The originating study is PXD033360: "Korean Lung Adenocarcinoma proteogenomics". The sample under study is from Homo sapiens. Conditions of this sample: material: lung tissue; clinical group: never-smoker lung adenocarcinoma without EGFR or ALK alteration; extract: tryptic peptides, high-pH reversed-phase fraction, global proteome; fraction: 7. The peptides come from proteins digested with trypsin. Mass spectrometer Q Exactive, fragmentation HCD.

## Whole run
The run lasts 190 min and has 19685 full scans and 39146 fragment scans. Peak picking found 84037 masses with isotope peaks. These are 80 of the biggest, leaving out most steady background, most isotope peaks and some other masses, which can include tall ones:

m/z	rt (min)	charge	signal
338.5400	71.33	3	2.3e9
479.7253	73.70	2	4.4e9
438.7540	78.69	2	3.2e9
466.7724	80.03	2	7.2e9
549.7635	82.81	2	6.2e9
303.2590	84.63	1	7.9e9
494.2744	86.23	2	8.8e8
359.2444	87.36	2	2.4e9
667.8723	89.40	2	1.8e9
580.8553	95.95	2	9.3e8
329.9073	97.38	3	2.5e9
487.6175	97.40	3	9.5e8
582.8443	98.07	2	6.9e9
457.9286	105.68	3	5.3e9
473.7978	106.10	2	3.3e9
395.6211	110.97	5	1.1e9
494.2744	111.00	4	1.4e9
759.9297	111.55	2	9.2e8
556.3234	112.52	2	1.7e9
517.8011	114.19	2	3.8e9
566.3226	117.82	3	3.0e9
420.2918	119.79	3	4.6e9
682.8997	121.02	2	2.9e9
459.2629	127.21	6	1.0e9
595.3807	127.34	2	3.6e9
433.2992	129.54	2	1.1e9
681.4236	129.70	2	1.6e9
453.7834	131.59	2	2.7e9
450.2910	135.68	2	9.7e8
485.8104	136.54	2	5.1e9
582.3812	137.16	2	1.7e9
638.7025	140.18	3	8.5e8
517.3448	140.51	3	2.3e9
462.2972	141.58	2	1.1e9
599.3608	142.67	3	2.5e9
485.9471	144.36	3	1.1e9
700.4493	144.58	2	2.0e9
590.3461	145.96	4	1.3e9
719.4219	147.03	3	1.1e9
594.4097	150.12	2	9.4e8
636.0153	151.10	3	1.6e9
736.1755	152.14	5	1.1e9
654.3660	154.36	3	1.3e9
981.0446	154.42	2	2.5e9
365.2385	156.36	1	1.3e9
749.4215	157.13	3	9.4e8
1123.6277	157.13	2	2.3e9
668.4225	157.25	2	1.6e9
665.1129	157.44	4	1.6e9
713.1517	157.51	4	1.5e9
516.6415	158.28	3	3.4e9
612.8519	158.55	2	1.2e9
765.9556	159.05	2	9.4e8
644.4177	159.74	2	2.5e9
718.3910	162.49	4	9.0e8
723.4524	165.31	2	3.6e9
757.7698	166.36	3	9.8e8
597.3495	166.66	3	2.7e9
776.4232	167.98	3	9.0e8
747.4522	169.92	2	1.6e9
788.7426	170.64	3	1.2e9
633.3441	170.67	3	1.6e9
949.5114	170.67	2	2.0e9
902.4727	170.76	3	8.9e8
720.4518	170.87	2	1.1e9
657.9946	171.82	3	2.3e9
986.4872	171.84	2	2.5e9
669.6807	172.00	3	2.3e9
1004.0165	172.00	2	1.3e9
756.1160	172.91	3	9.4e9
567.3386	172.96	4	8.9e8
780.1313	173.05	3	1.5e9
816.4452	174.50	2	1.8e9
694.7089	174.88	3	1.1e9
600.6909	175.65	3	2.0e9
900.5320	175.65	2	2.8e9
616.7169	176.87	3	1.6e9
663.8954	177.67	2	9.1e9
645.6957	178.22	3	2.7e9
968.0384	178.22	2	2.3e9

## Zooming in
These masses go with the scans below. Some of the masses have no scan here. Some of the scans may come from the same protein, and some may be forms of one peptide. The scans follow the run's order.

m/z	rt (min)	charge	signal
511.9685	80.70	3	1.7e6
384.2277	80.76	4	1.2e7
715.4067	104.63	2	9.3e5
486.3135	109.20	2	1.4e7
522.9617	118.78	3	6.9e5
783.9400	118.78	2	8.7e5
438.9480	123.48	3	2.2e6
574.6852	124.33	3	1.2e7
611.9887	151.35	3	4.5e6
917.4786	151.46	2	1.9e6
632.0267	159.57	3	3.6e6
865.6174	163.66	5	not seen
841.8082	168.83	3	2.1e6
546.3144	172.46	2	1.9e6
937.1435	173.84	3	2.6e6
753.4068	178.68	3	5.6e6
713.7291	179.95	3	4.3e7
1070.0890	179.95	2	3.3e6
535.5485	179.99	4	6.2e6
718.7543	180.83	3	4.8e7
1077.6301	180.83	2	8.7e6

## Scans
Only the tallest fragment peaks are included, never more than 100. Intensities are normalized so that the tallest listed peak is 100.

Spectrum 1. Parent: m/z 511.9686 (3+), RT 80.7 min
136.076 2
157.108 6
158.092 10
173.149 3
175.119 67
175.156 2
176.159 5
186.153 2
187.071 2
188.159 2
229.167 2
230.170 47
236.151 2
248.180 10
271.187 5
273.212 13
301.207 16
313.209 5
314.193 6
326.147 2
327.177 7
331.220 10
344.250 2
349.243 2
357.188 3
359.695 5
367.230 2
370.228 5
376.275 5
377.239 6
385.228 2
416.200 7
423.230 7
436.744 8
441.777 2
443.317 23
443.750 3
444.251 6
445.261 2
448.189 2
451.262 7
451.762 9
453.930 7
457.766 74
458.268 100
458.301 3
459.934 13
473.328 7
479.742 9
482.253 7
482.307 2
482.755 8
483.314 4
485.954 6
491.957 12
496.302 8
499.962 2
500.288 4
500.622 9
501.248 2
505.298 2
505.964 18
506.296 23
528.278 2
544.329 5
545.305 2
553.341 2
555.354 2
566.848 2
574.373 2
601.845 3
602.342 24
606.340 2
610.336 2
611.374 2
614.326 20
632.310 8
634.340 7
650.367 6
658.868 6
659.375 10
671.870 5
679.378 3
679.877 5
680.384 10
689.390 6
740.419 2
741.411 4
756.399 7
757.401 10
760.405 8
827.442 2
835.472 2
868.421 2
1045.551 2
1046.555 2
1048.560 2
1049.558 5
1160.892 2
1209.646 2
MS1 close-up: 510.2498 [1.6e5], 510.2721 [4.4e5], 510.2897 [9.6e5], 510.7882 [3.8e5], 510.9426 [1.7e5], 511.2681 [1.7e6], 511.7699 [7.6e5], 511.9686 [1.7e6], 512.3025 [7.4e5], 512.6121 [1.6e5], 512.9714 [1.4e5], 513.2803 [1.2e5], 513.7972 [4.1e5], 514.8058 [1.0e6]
Marked peaks:
m/z 175.12: y1 +R
m/z 331.22: y2 +R
m/z 377.24: b1 +(+229.16)-F
m/z 505.30: b2 +Q
m/z 634.34: b3 +E
m/z 496.30: b4++ +K(+229.16)
m/z 602.34: b6++ +PD
m/z 157.11: y1-H2O
m/z 158.09: y1-NH3
m/z 313.21: y2-H2O
m/z 314.19: y2-NH3
m/z 441.78: y5-H2O++
m/z 349.24: a1
m/z 606.34: a3
m/z 505.96: prec-H2O+++
m/z 506.30: prec-NH3+++
m/z 230.17: tag ion
Interpretation: (+229.16)-FQEK(+229.16)PDRR (confident)

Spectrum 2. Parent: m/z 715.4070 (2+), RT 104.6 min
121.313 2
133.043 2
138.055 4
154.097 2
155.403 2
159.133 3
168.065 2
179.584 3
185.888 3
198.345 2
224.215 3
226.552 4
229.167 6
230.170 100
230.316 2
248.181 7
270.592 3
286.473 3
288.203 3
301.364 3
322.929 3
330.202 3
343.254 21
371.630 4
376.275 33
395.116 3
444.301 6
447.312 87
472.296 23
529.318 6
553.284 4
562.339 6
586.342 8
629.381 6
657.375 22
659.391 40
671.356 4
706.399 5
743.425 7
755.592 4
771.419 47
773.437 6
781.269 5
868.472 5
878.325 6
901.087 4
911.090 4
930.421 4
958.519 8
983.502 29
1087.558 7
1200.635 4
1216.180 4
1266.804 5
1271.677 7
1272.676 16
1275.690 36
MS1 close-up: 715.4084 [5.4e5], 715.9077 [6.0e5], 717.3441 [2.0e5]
Marked peaks:
m/z 376.28: y1 +K(+229.16)
m/z 447.31: y2 +A
m/z 562.34: y3 +D
m/z 659.39: y4 +P
m/z 773.44: y5 +N
m/z 958.52: y8 +GGA
m/z 1087.56: y9 +E
m/z 343.25: b1 +(+229.16)-L
m/z 472.30: b2 +E
m/z 529.32: b3 +G
m/z 586.34: b4 +G
m/z 657.38: b5 +A
m/z 771.42: b6 +N
m/z 868.47: b7 +P
m/z 983.50: b8 +D
m/z 444.30: a2
m/z 629.38: a5
m/z 743.43: a6
m/z 706.40: prec-H2O++
m/z 230.17: tag ion
Interpretation: (+229.16)-LEGGANPDAK(+229.16) (confident)

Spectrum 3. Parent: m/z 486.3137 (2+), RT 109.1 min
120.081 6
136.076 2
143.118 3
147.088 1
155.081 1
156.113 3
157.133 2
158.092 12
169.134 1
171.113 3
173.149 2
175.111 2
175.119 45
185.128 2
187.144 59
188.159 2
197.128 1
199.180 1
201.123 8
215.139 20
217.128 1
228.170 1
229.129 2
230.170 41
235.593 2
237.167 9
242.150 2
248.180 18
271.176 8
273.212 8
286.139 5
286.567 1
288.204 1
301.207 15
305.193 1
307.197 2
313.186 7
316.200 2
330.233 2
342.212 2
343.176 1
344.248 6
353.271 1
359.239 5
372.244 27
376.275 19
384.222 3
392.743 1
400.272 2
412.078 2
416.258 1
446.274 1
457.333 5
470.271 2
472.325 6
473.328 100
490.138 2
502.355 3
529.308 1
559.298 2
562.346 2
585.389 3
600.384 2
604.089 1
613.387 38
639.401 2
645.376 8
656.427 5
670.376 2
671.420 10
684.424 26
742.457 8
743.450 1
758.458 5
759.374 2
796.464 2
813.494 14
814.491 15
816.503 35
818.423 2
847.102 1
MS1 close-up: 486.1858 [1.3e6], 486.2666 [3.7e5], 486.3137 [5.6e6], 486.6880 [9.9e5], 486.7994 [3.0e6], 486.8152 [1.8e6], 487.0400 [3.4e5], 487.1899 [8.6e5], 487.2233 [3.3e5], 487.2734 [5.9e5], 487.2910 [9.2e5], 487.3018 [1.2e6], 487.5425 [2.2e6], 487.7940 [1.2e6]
Marked peaks:
m/z 175.12: y1 +R
m/z 288.20: y2 +I
m/z 359.24: y3 +A
m/z 472.33: y4 +L
m/z 600.38: y5 +Q
m/z 671.42: y6 +A
m/z 301.21: b1 +(+229.16)-A
m/z 372.24: b2 +A
m/z 613.39: b4 +QL
m/z 684.42: b5 +A
m/z 158.09: y1-NH3
m/z 271.18: y2-NH3
m/z 342.21: y3-NH3
m/z 273.21: a1
m/z 344.25: a2
m/z 585.39: a4
m/z 656.43: a5
m/z 313.19: internal AQL
m/z 384.22: internal AQLA
m/z 230.17: tag ion
Interpretation: (+229.16)-AAQLAIR (tentative); alternatively (+229.16)-AAIQALR (tentative)
Another sequence also explains some of the peaks.

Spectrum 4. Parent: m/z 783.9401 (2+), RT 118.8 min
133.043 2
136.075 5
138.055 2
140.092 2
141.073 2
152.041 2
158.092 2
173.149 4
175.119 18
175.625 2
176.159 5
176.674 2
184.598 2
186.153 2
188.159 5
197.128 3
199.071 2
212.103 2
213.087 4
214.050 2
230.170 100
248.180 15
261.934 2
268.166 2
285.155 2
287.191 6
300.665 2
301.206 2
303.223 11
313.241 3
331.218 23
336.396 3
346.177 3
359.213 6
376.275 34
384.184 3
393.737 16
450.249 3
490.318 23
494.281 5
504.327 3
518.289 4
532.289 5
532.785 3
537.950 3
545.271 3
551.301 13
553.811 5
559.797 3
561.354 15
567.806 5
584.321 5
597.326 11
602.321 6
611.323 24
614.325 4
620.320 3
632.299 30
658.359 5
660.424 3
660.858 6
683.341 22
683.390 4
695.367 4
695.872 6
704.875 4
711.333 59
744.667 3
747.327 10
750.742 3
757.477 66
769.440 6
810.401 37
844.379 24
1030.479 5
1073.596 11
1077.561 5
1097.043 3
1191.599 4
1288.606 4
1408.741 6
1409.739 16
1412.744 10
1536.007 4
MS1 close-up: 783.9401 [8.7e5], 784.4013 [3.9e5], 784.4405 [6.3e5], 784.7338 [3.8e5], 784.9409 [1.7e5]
Marked peaks:
m/z 376.28: y1 +K(+229.16)
m/z 490.32: y2 +N
m/z 561.35: y3 +A
m/z 660.42: y4 +V
m/z 757.48: y5 +P
m/z 1073.60: y8 +GC(+57.02)V
m/z 331.22: b1 +(+229.16)-T
m/z 494.28: b2 +Y
m/z 551.30: b3 +G
m/z 711.33: b4 +C(+57.02)
m/z 810.40: b5 +V
m/z 1077.56: b8 +PVA
m/z 1191.60: b9 +N
m/z 303.22: a1
m/z 683.34: a4
m/z 268.17: internal PVA
m/z 285.16: internal VAN
m/z 133.04: imm. C(cam)
m/z 136.08: imm. Y
m/z 230.17: tag ion
Interpretation: (+229.16)-TYGC(+57.02)VPVANK(+229.16) (confident)

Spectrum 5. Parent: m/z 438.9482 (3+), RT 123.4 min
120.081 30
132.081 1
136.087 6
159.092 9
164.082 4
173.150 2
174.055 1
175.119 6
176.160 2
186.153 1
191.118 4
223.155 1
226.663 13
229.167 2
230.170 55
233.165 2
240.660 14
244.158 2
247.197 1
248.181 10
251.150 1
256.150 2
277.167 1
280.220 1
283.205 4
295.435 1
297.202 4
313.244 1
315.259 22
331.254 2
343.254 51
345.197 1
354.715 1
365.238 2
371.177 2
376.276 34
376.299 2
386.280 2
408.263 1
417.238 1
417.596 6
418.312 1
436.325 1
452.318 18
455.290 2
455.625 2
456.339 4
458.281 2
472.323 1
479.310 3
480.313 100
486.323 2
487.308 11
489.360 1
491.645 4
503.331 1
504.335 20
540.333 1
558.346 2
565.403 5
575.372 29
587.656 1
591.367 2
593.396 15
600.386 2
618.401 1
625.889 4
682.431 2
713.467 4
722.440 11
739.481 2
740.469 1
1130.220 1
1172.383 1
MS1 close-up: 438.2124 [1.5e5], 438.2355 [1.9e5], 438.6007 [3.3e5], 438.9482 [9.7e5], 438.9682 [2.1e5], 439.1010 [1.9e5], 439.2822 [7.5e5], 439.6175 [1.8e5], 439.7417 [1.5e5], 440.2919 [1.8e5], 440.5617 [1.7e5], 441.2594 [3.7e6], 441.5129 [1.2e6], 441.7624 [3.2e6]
Marked peaks:
m/z 376.28: y1 +K(+229.16)
m/z 504.34: y2 +Q
m/z 575.37: y3 +A
m/z 722.44: y4 +F
m/z 343.25: b1 +(+229.16)-I
m/z 480.31: b2 +H
m/z 240.66: b2++
m/z 593.40: b3 +I
m/z 297.20: b3++
m/z 740.47: b4 +F
m/z 486.32: y2-H2O
m/z 487.31: y2-NH3
m/z 244.16: y2-NH3++
m/z 558.35: y3-NH3
m/z 315.26: a1
m/z 452.32: a2
m/z 565.40: a3
m/z 223.16: internal HI-CO
m/z 251.15: internal HI
m/z 120.08: imm. F
m/z 230.17: tag ion
Interpretation: (+229.16)-IHIFAQK(+229.16) (confident)

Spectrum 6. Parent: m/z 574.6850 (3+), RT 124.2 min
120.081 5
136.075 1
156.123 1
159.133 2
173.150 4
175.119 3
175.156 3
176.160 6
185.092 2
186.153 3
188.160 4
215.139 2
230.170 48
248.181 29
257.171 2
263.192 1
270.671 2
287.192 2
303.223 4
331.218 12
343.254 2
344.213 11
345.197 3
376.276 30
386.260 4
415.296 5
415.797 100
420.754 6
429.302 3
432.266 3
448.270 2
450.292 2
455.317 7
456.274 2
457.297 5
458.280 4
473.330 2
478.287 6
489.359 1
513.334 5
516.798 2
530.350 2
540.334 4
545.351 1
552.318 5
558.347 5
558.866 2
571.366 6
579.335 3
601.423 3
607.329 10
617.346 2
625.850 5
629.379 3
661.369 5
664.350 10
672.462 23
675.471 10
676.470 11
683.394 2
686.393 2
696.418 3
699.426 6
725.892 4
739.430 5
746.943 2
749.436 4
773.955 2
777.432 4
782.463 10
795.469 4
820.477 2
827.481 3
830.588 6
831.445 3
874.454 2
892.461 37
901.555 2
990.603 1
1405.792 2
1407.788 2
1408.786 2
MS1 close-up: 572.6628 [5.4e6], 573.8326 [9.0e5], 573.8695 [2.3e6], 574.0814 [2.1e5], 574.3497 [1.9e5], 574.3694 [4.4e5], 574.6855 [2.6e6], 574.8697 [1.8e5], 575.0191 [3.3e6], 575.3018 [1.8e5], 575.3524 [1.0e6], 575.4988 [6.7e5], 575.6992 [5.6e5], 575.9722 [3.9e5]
Marked peaks:
m/z 376.28: y1 +K(+229.16)
m/z 830.59: y3 +PK(+229.16)
m/z 415.80: y3++
m/z 696.42: y8++
m/z 331.22: b1 +(+229.16)-T
m/z 478.29: b2 +F
m/z 607.33: b3 +E
m/z 664.35: b4 +G
m/z 777.43: b5 +I
m/z 892.46: b6 +D
m/z 874.45: b6-H2O
m/z 303.22: a1
m/z 450.29: a2
m/z 579.34: a3
m/z 749.44: a5
m/z 455.32: internal PK(+229.16)
m/z 120.08: imm. F
m/z 230.17: tag ion
Interpretation: (+229.16)-TFEGIDPK(+229.16)K(+229.16) (confident)
Likely co-fragmented peptide: (+229.16)-NLTASDM(+15.99)TTELEAFAHRPEHK(+229.16)/5 at m/z 575.30, with b2 457.30, y2 513.33, b3 558.35, b4 629.38, y4 739.43, b6 831.45

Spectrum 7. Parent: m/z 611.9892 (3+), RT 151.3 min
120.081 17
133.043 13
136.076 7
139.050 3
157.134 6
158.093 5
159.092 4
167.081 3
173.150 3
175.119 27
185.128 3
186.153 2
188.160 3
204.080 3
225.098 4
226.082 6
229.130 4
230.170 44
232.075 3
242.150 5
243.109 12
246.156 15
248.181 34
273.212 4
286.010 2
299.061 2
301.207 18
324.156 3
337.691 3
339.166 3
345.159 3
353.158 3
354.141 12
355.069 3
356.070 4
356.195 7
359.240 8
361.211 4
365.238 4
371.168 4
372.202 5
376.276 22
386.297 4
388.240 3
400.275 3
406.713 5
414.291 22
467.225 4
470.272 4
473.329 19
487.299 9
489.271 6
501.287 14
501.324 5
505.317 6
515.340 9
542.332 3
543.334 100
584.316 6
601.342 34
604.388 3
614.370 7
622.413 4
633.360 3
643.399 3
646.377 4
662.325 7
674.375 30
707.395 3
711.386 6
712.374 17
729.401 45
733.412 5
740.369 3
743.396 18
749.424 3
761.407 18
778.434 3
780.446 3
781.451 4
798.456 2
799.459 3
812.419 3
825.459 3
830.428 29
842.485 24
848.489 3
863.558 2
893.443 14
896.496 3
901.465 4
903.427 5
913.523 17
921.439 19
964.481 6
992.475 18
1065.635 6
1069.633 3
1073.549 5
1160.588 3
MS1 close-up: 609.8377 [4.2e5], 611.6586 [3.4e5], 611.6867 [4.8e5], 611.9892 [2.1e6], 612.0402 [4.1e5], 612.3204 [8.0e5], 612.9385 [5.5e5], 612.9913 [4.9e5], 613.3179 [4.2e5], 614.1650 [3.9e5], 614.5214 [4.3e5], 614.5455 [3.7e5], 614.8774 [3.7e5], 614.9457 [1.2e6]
Marked peaks:
m/z 175.12: y1 +R
m/z 246.16: y2 +A
m/z 359.24: y3 +L
m/z 487.30: y4 +Q
m/z 601.34: y5 +N
m/z 729.40: y6 +Q
m/z 842.49: y7 +I
m/z 913.52: y8 +A
m/z 1073.55: y9 +C(+57.02)
m/z 1160.59: y10 +S
m/z 301.21: b1 +(+229.16)-A
m/z 414.29: b2 +L
m/z 543.33: b3 +E
m/z 674.38: b4 +M
m/z 761.41: b5 +S
m/z 921.44: b6 +C(+57.02)
m/z 992.48: b7 +A
m/z 158.09: y1-NH3
m/z 229.13: y2-NH3
m/z 470.27: y4-NH3
m/z 584.32: y5-NH3
m/z 712.37: y6-NH3
m/z 825.46: y7-NH3
m/z 896.50: y8-NH3
m/z 743.40: b5-H2O
m/z 903.43: b6-H2O
m/z 273.21: a1
m/z 386.30: a2
m/z 515.34: a3
m/z 646.38: a4
m/z 733.41: a5
m/z 893.44: a6
m/z 964.48: a7
m/z 157.13: internal AI-CO
m/z 185.13: internal AI
m/z 204.08: internal C(+57.02)A-CO
m/z 232.08: internal C(+57.02)A
m/z 242.15: internal IQ
m/z 243.11: internal QN
m/z 345.16: internal C(+57.02)AI
m/z 356.20: internal IQN
m/z 371.17: internal QNQ
m/z 133.04: imm. C(cam)
m/z 230.17: tag ion
Interpretation: (+229.16)-ALEMSC(+57.02)AIQNQLAR (confident)

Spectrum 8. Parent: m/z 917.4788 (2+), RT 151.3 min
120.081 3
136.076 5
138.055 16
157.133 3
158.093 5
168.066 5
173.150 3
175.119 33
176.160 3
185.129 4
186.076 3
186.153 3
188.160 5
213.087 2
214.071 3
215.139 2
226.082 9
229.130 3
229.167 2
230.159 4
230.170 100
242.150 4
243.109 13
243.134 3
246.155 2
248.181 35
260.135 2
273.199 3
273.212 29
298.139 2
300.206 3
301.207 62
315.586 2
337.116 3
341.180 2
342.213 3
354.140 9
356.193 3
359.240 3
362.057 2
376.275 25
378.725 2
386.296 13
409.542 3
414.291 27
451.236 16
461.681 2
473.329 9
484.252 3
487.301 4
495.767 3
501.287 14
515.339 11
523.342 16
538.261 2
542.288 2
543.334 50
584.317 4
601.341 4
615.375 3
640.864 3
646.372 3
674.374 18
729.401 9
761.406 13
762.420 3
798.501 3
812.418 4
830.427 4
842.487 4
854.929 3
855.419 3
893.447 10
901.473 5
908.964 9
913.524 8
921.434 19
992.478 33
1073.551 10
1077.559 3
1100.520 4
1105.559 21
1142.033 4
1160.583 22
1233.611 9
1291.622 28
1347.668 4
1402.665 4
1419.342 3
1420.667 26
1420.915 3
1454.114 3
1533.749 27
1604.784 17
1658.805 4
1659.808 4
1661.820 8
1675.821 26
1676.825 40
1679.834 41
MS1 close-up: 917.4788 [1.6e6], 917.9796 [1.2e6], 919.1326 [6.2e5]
The same neutral mass as scan 7, at another charge and at about the same time. The peaks in common include scan 7's y3, y4, y5, y6, y7, y8, y9 and y10.
Marked peaks:
m/z 175.12: y1 +R
m/z 246.16: y2 +A
m/z 359.24: y3 +L
m/z 487.30: y4 +Q
m/z 601.34: y5 +N
m/z 729.40: y6 +Q
m/z 842.49: y7 +I
m/z 913.52: y8 +A
m/z 1073.55: y9 +C(+57.02)
m/z 1160.58: y10 +S
m/z 1291.62: y11 +M
m/z 1420.67: y12 +E
m/z 1533.75: y13 +L
m/z 301.21: b1 +(+229.16)-A
m/z 414.29: b2 +L
m/z 543.33: b3 +E
m/z 674.37: b4 +M
m/z 761.41: b5 +S
m/z 921.43: b6 +C(+57.02)
m/z 992.48: b7 +A
m/z 1105.56: b8 +I
m/z 1233.61: b9 +Q
m/z 1347.67: b10 +N
m/z 158.09: y1-NH3
m/z 229.13: y2-NH3
m/z 342.21: y3-NH3
m/z 584.32: y5-NH3
m/z 1402.67: y12-H2O
m/z 273.21: a1
m/z 386.30: a2
m/z 515.34: a3
m/z 893.45: a6
m/z 1077.56: a8
m/z 908.96: prec-NH3++
m/z 157.13: internal AI-CO
m/z 185.13: internal AI
m/z 215.14: internal LE-CO
m/z 242.15: internal IQ
m/z 243.11: internal QN
m/z 243.13: internal LE
m/z 356.19: internal IQN
m/z 484.25: internal IQNQ
m/z 230.17: tag ion
Interpretation: (+229.16)-ALEMSC(+57.02)AIQNQLAR (confident)

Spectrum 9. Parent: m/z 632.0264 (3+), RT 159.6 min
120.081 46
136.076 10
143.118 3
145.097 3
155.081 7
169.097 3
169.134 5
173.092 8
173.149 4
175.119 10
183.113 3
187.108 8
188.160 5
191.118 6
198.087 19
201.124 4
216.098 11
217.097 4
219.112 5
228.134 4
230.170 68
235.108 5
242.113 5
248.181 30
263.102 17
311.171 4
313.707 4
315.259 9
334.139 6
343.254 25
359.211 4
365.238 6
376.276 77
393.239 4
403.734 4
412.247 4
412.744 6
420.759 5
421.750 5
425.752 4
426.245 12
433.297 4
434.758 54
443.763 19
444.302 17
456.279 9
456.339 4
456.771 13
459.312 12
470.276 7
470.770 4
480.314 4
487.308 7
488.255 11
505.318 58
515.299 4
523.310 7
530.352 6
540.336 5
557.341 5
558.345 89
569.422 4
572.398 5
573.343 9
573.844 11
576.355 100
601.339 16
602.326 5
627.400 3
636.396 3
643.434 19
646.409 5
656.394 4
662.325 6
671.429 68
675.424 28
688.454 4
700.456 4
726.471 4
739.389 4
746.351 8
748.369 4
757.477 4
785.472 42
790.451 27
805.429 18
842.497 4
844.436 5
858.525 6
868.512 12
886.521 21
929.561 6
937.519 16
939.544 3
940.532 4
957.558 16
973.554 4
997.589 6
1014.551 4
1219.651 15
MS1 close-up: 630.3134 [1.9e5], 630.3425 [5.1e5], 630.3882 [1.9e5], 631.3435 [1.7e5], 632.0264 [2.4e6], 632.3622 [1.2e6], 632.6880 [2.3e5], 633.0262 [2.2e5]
Marked peaks:
m/z 376.28: y1 +K(+229.16)
m/z 505.32: y2 +E
m/z 576.36: y3 +A
m/z 675.42: y4 +V
m/z 790.45: y5 +D
m/z 937.52: y6 +F
m/z 343.25: b1 +(+229.16)-L
m/z 444.30: b2 +T
m/z 558.35: b3 +N
m/z 671.43: b4 +L
m/z 785.47: b5 +N
m/z 886.52: b6 +T
m/z 957.56: b7 +A
m/z 1219.65: b9 +FD
m/z 487.31: y2-H2O
m/z 540.34: b3-H2O
m/z 868.51: b6-H2O
m/z 939.54: b7-H2O
m/z 940.53: b7-NH3
m/z 315.26: a1
m/z 530.35: a3
m/z 643.43: a4
m/z 757.48: a5
m/z 858.53: a6
m/z 929.56: a7
m/z 145.10: internal TA-CO
m/z 155.08: internal TA-H2O
m/z 173.09: internal TA
m/z 191.12: internal AF-CO
m/z 198.09: internal TN-H2O
m/z 216.10: internal TN
m/z 219.11: internal AF
m/z 228.13: internal NL
m/z 235.11: internal FD-CO
m/z 263.10: internal FD
m/z 334.14: internal AFD
m/z 120.08: imm. F
m/z 230.17: tag ion
Interpretation: (+229.16)-LTNLNTAFDVAEK(+229.16) (confident)

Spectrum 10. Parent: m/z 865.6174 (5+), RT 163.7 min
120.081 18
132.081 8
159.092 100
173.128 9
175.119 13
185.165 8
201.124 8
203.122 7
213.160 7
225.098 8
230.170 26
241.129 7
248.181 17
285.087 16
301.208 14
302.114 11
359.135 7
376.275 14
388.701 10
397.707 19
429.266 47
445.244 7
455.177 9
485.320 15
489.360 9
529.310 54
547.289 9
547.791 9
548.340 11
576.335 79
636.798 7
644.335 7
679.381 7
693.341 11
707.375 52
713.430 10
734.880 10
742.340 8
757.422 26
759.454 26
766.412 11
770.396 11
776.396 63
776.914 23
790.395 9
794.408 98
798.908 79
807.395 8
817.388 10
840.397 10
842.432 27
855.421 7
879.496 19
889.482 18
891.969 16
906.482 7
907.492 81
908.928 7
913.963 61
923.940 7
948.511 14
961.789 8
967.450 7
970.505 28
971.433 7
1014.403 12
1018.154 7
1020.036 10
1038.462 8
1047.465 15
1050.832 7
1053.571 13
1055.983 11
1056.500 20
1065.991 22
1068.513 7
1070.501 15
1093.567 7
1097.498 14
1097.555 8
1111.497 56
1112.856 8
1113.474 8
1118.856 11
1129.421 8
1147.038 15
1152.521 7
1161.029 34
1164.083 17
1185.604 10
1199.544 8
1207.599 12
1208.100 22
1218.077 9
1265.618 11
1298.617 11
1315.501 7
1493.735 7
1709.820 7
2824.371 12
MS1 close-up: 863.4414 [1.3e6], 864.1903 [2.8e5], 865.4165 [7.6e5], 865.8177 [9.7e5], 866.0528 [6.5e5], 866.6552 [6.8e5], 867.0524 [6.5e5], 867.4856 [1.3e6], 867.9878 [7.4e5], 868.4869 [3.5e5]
Marked peaks:
m/z 175.12: y1 +R
m/z 301.21: b1 +(+229.16)-A
m/z 429.27: b2 +Q
m/z 576.34: b3 +F
m/z 707.38: b4 +M
m/z 794.41: b5 +S
m/z 907.49: b6 +L
m/z 1093.57: b7 +W
m/z 1265.62: b9 +DG
m/z 1493.74: b11 +LD
m/z 1709.82: b13 +TD
m/z 923.94: b14++ +H
m/z 967.45: b15++ +S
m/z 1047.47: b16++ +C(+57.02)
m/z 1111.50: b17++ +Q
m/z 1161.03: b18++ +V
m/z 529.31: y5-CH4SO
m/z 644.34: y6-CH4SO
m/z 757.42: y7-CH4SO
m/z 1097.56: y10-CH4SO
m/z 776.40: b5-H2O
m/z 889.48: b6-H2O
m/z 1038.46: b16-H2O++
m/z 1152.52: b18-NH3++
m/z 548.34: a3
m/z 679.38: a4
m/z 766.41: a5
m/z 879.50: a6
m/z 173.13: internal SL-CO
m/z 185.17: internal VI-CO
m/z 201.12: internal SL
m/z 213.16: internal VI
m/z 225.10: internal HS
m/z 302.11: internal WD
m/z 359.14: internal WDG
m/z 120.08: imm. F
m/z 159.09: imm. W
m/z 230.17: tag ion
Interpretation: (+229.16)-AQFMSLWDGLDTDHSC(+57.02)QVIVMGATNRPQDLDSAIM(+15.99)R (tentative); alternatively (+229.16)-AQFMSLWDGLDTDHSC(+57.02)QVIVM(+15.99)GATNRPQDLDSAIMR (doubtful)
Localization is not certain.

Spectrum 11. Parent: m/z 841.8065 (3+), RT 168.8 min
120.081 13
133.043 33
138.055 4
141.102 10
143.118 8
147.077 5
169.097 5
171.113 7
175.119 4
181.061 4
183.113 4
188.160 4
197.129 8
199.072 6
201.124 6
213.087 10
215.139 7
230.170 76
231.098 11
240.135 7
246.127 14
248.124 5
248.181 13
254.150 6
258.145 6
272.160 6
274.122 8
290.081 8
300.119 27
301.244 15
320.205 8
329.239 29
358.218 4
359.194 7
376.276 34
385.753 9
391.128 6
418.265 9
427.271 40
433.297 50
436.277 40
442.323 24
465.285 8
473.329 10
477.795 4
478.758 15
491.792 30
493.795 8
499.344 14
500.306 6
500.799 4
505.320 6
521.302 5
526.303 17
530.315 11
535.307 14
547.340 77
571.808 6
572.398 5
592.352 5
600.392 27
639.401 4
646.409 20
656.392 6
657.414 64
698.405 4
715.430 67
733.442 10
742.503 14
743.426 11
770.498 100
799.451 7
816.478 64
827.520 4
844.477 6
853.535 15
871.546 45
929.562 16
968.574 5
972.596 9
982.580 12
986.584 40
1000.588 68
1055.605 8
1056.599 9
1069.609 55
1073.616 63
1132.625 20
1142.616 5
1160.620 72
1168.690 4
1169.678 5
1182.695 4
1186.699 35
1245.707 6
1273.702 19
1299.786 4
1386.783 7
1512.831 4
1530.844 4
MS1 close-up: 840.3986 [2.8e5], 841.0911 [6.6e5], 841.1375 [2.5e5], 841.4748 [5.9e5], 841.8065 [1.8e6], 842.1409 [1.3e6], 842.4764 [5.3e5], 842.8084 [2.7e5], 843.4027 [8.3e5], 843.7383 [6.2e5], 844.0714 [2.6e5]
Marked peaks:
m/z 376.28: y1 +K(+229.16)
m/z 433.30: y2 +G
m/z 547.34: y3 +N
m/z 646.41: y4 +V
m/z 733.44: y5 +S
m/z 329.24: b1 +(+229.16)-V
m/z 442.32: b2 +L
m/z 499.34: b3 +G
m/z 600.39: b4 +T
m/z 657.41: b5 +G
m/z 770.50: b6 +L
m/z 871.55: b7 +T
m/z 1000.59: b8 +E
m/z 1160.62: b9 +C(+57.02)
m/z 1273.70: b10 +I
m/z 1386.78: b11 +L
m/z 1530.84: b13 +SG
m/z 530.32: y3-NH3
m/z 715.43: y5-H2O
m/z 358.22: y5-H2O++
m/z 816.48: y6-CH4SO
m/z 929.56: y7-CH4SO
m/z 986.58: y8-CH4SO
m/z 1073.62: y9-CH4SO
m/z 1186.70: y10-CH4SO
m/z 1299.79: y11-CH4SO
m/z 639.40: b5-H2O
m/z 853.54: b7-H2O
m/z 982.58: b8-H2O
m/z 1142.62: b9-H2O
m/z 1512.83: b13-H2O
m/z 301.24: a1
m/z 572.40: a4
m/z 742.50: a6
m/z 972.60: a8
m/z 1132.63: a9
m/z 1245.71: a10
m/z 143.12: internal LG-CO
m/z 171.11: internal LG
m/z 183.11: internal LS-H2O
m/z 197.13: internal LT-H2O
m/z 201.12: internal LS
m/z 213.09: internal TE-H2O
m/z 215.14: internal LT
m/z 231.10: internal TE
m/z 240.14: internal LSG-H2O
m/z 246.13: internal C(+57.02)I-CO
m/z 254.15: internal LGT-H2O
m/z 258.15: internal LSG
m/z 272.16: internal LGT
m/z 274.12: internal C(+57.02)I
m/z 290.08: internal EC(+57.02)
m/z 391.13: internal TEC(+57.02)
m/z 133.04: imm. C(cam)
m/z 230.17: tag ion
Interpretation: (+229.16)-VLGTGLTEC(+57.02)ILSGIM(+15.99)SVNGK(+229.16) (fairly confident)

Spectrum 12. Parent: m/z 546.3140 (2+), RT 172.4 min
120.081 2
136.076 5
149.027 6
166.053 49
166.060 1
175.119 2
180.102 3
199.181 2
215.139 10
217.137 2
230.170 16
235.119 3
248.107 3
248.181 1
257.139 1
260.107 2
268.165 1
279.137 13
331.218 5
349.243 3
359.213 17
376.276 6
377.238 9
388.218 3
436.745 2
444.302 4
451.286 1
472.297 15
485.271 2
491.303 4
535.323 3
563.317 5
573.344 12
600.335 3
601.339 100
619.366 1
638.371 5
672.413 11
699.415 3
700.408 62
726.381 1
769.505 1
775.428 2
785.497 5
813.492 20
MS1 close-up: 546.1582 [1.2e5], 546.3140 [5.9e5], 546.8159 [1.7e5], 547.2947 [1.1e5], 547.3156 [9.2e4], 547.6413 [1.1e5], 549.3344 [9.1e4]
Marked peaks:
m/z 166.05: y1 +M(+15.99)
m/z 279.14: y2 +L
m/z 359.21: b1 +(+229.16)-E
m/z 472.30: b2 +L
m/z 601.34: b3 +E
m/z 700.41: b4 +V
m/z 813.49: b5 +L
m/z 215.14: y2-CH4SO
m/z 331.22: a1
m/z 444.30: a2
m/z 573.34: a3
m/z 672.41: a4
m/z 785.50: a5
m/z 230.17: tag ion
Interpretation: (+229.16)-ELEVLLM(+15.99) (confident)

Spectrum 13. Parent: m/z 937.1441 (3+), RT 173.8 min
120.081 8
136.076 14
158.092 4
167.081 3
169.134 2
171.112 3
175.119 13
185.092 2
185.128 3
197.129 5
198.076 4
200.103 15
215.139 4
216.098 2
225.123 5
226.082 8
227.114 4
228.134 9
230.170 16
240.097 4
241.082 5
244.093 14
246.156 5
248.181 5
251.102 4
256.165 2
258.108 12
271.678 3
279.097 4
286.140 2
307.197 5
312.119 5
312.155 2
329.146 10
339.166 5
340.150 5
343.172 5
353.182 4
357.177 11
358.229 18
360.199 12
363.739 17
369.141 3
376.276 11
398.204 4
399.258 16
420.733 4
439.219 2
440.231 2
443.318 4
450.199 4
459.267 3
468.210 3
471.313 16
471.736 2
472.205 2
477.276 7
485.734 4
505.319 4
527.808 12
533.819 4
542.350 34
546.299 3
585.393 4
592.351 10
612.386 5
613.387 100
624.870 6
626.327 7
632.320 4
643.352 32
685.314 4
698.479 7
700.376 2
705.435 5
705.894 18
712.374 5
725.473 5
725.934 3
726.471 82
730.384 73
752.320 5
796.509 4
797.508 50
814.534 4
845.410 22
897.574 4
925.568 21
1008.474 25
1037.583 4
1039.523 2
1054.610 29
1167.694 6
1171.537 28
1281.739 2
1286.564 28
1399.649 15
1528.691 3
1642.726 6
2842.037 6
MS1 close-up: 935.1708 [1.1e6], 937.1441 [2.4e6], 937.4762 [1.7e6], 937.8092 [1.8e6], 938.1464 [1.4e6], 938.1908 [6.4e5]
Marked peaks:
m/z 175.12: y1 +R
m/z 246.16: y2 +A
m/z 360.20: y3 +N
m/z 459.27: y4 +V
m/z 546.30: y5 +S
m/z 643.35: y6 +P
m/z 730.38: y7 +S
m/z 845.41: y8 +D
m/z 1008.47: y9 +Y
m/z 1171.54: y10 +Y
m/z 1286.56: y11 +D
m/z 1399.65: y12 +L
m/z 1528.69: y13 +E
m/z 1642.73: y14 +N
m/z 358.23: b1 +(+229.16)-Q
m/z 471.31: b2 +I
m/z 542.35: b3 +A
m/z 613.39: b4 +A
m/z 726.47: b5 +I
m/z 797.51: b6 +A
m/z 925.57: b7 +Q
m/z 1054.61: b8 +E
m/z 1167.69: b9 +L
m/z 1281.74: b10 +N
m/z 158.09: y1-NH3
m/z 343.17: y3-NH3
m/z 626.33: y6-NH3
m/z 712.37: y7-H2O
m/z 1037.58: b8-NH3
m/z 443.32: a2
m/z 585.39: a4
m/z 698.48: a5
m/z 897.57: a7
m/z 167.08: internal SP-H2O
m/z 185.09: internal SP
m/z 185.13: internal IA
m/z 200.10: internal AQ
m/z 216.10: internal NE-CO
m/z 226.08: internal NE-H2O
m/z 228.13: internal LN
m/z 240.10: internal QE-H2O
m/z 244.09: internal NE
m/z 251.10: internal DY-CO
m/z 256.17: internal IAA
m/z 258.11: internal QE
m/z 279.10: internal DY
m/z 329.15: internal AQE
m/z 339.17: internal ELN-H2O
m/z 357.18: internal ELN
m/z 398.20: internal PSVN
m/z 472.21: internal NELD
m/z 136.08: imm. Y
m/z 230.17: tag ion
Interpretation: (+229.16)-QIAAIAQELNELDYYDSPSVNAR (confident)

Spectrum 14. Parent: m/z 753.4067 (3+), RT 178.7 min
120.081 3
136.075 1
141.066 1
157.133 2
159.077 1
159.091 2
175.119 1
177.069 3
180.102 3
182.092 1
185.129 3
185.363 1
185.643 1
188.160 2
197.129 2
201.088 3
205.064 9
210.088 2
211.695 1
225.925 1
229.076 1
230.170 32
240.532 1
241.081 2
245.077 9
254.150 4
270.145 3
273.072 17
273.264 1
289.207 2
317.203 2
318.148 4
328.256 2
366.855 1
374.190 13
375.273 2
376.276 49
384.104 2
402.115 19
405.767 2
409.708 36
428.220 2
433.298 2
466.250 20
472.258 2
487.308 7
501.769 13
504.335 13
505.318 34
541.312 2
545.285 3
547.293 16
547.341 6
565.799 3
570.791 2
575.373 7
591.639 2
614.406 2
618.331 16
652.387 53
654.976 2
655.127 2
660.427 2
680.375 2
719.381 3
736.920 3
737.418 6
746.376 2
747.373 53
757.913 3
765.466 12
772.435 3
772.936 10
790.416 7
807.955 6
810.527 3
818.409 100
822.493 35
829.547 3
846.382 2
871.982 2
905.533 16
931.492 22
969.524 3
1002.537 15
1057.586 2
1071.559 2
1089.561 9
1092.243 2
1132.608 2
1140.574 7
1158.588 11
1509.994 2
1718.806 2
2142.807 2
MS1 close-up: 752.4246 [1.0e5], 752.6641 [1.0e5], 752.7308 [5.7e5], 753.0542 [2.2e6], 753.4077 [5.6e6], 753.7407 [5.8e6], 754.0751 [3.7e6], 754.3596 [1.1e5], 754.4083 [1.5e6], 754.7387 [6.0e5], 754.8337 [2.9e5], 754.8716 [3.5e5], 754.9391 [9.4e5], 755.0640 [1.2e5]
Marked peaks:
m/z 376.28: y1 +K(+229.16)
m/z 505.32: y2 +E
m/z 652.39: y3 +F
m/z 765.47: y4 +L
m/z 822.49: y5 +G
m/z 969.52: y6 +M(+15.99)
m/z 317.20: b1 +(+229.16)-S
m/z 547.29: b3 +TE
m/z 618.33: b4 +A
m/z 747.37: b5 +E
m/z 818.41: b6 +A
m/z 931.49: b7 +L
m/z 1002.54: b8 +A
m/z 1089.56: b9 +S
m/z 487.31: y2-H2O
m/z 905.53: y6-CH4SO
m/z 1071.56: b9-H2O
m/z 1158.59: b10-H2O
m/z 289.21: a1
m/z 719.38: a5
m/z 790.42: a6
m/z 141.07: internal AS-H2O
m/z 157.13: internal AL-CO
m/z 159.08: internal AS
m/z 177.07: internal M(+15.99)G-CO
m/z 185.13: internal AL
m/z 201.09: internal EA
m/z 205.06: internal M(+15.99)G
m/z 318.15: internal LM(+15.99)G
m/z 120.08: imm. F
m/z 230.17: tag ion
Interpretation: (+229.16)-STEAEALASSLM(+15.99)GLFEK(+229.16) (confident)

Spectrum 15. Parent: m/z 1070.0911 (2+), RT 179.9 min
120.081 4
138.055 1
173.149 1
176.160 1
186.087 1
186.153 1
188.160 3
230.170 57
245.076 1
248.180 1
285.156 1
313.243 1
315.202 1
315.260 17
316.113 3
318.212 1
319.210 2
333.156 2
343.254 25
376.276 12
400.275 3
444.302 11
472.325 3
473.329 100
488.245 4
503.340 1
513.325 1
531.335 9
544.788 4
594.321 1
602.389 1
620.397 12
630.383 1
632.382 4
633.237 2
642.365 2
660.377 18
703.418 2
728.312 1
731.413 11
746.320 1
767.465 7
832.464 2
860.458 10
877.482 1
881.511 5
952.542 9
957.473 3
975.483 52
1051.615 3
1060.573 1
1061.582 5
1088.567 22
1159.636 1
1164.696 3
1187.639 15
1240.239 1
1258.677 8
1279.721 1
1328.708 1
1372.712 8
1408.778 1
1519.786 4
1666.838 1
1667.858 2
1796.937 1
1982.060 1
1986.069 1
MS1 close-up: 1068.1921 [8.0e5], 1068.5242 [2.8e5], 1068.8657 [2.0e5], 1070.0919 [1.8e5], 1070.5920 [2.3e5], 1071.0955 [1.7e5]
Marked peaks:
m/z 376.28: y1 +K(+229.16)
m/z 473.33: y2 +P
m/z 620.40: y3 +F
m/z 767.47: y4 +F
m/z 881.51: y5 +N
m/z 952.54: y6 +A
m/z 1051.62: y7 +V
m/z 1164.70: y8 +L
m/z 1279.72: y9 +D
m/z 1408.78: y10 +E
m/z 1796.94: y14
m/z 343.25: b1 +(+229.16)-I
m/z 444.30: b2 +T
m/z 531.34: b3 +S
m/z 660.38: b4 +E
m/z 731.41: b5 +A
m/z 860.46: b6 +E
m/z 975.48: b7 +D
m/z 1088.57: b8 +L
m/z 1187.64: b9 +V
m/z 1258.68: b10 +A
m/z 1372.71: b11 +N
m/z 1519.79: b12 +F
m/z 602.39: y3-H2O
m/z 513.33: b3-H2O
m/z 642.37: b4-H2O
m/z 957.47: b7-H2O
m/z 315.26: a1
m/z 503.34: a3
m/z 632.38: a4
m/z 703.42: a5
m/z 832.46: a6
m/z 1060.57: a8
m/z 1159.64: a9
m/z 1061.58: prec-NH3++
m/z 186.09: internal AN
m/z 245.08: internal ED
m/z 285.16: internal VAN
m/z 316.11: internal AED
m/z 333.16: internal ANF
m/z 120.08: imm. F
m/z 230.17: tag ion
Interpretation: (+229.16)-ITSEAEDLVANFFPK(+229.16) (confident)

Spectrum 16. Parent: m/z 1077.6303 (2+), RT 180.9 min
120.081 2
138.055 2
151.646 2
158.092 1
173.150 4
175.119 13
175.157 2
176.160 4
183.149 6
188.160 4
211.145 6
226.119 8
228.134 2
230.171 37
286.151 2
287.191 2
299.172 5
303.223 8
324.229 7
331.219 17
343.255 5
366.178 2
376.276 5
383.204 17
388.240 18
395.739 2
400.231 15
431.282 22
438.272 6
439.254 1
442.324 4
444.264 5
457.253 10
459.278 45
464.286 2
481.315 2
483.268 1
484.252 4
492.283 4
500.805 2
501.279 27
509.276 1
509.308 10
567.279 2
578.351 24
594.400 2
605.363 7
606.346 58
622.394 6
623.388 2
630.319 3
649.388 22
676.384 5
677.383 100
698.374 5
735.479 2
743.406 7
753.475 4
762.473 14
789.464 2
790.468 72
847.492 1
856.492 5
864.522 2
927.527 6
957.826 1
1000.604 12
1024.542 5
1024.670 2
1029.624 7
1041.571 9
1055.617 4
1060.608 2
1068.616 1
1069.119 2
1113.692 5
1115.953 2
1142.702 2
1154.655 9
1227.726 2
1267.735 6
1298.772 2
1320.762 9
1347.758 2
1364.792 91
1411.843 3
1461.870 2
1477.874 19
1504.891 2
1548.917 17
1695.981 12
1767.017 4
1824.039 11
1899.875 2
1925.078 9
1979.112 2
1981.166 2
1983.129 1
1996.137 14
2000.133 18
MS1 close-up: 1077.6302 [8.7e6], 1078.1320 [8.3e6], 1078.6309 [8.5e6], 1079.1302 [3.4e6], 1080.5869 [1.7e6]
Marked peaks:
m/z 175.12: y1 +R
m/z 400.23: y3 +PQ
m/z 501.28: y4 +T
m/z 630.32: y5 +E
m/z 743.41: y6 +L
m/z 856.49: y7 +L
m/z 927.53: y8 +A
m/z 1041.57: y9 +N
m/z 1154.66: y10 +L
m/z 1267.74: y11 +I
m/z 1364.79: y12 +P
m/z 1477.87: y13 +L
m/z 1548.92: y14 +A
m/z 1695.98: y15 +F
m/z 1767.02: y16 +A
m/z 1824.04: y17 +G
m/z 331.22: b1 +(+229.16)-T
m/z 388.24: b2 +G
m/z 459.28: b3 +A
m/z 606.35: b4 +F
m/z 677.38: b5 +A
m/z 790.47: b6 +L
m/z 1000.60: b8 +PI
m/z 1113.69: b9 +L
m/z 1227.73: b10 +N
m/z 1298.77: b11 +A
m/z 1411.84: b12 +L
m/z 158.09: y1-NH3
m/z 286.15: y2-NH3
m/z 383.20: y3-NH3
m/z 483.27: y4-H2O
m/z 484.25: y4-NH3
m/z 1024.54: y9-NH3
m/z 1347.76: y12-NH3
m/z 303.22: a1
m/z 431.28: a3
m/z 578.35: a4
m/z 649.39: a5
m/z 762.47: a6
m/z 1068.62: prec-H2O++
m/z 1069.12: prec-NH3++
m/z 183.15: internal LP-CO
m/z 211.15: internal LP
m/z 226.12: internal PQ
m/z 228.13: internal LN
m/z 299.17: internal LNA
m/z 324.23: internal LPI
m/z 438.27: internal PILN
m/z 509.31: internal PILNA
m/z 622.39: internal PILNAL
m/z 120.08: imm. F
m/z 230.17: tag ion
Interpretation: (+229.16)-TGAFALPILNALLETPQR (confident)

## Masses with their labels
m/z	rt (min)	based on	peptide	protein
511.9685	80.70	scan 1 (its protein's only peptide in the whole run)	(+229.16)-FQEK(+229.16)PDRR	SCRN1 (rests on one peptide)
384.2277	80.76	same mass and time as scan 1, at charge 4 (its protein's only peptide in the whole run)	(+229.16)-FQEK(+229.16)PDRR	SCRN1 (rests on one peptide)
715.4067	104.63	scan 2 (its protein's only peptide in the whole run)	(+229.16)-LEGGANPDAK(+229.16)	PSMD10 (rests on one peptide)
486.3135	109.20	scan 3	(+229.16)-AAQLAIR (uncertain)	RPL32, if the peptide is right
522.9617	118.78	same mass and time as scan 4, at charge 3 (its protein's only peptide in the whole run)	(+229.16)-TYGC(+57.02)VPVANK(+229.16)	SPAG7 (rests on one peptide)
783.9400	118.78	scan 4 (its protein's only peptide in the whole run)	(+229.16)-TYGC(+57.02)VPVANK(+229.16)	SPAG7 (rests on one peptide)
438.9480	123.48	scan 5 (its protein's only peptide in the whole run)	(+229.16)-IHIFAQK(+229.16)	TRIM27 (rests on one peptide)
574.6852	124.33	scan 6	(+229.16)-TFEGIDPK(+229.16)K(+229.16)	GDI2
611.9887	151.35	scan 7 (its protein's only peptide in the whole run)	(+229.16)-ALEMSC(+57.02)AIQNQLAR	BARGIN (or a close relative) (rests on one peptide)
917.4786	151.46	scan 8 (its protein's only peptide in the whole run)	(+229.16)-ALEMSC(+57.02)AIQNQLAR	BARGIN (or a close relative) (rests on one peptide)
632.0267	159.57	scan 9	(+229.16)-LTNLNTAFDVAEK(+229.16)	ACTN1
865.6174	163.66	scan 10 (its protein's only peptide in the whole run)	(+229.16)-AQFMSLWDGLDTDHSC(+57.02)QVIVMGATNRPQDLDSAIM(+15.99)R (site uncertain)	ATAD1 (rests on one peptide)
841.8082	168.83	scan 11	(+229.16)-VLGTGLTEC(+57.02)ILSGIM(+15.99)SVNGK(+229.16)	GDI2 (or a close relative)
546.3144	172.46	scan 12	(+229.16)-ELEVLLM(+15.99)	RPL32
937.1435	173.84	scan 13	(+229.16)-QIAAIAQELNELDYYDSPSVNAR	ACTN1
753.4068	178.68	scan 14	(+229.16)-STEAEALASSLM(+15.99)GLFEK(+229.16)	GDI2
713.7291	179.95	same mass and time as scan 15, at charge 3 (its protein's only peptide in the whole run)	(+229.16)-ITSEAEDLVANFFPK(+229.16)	PSME3 (rests on one peptide)
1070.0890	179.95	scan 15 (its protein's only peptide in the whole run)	(+229.16)-ITSEAEDLVANFFPK(+229.16)	PSME3 (rests on one peptide)
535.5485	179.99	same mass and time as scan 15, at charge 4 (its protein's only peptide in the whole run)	(+229.16)-ITSEAEDLVANFFPK(+229.16)	PSME3 (rests on one peptide)
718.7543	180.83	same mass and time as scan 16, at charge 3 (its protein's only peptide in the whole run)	(+229.16)-TGAFALPILNALLETPQR	DDX47 (rests on one peptide)
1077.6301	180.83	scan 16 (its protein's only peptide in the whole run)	(+229.16)-TGAFALPILNALLETPQR	DDX47 (rests on one peptide)

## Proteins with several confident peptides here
- Scans 6, 11 and 14: 3 peptides of Rab GDP dissociation inhibitor beta (GDI2, P50395). These scans cover residues 9-28, 121-137 and 157-165 of its 445 residues. 1 of the peptides could also come from a close relative.
- Scans 9 and 13: 2 peptides of Alpha-actinin-1 (ACTN1, P12814). These scans cover residues 202-214 and 453-475 of its 892 residues.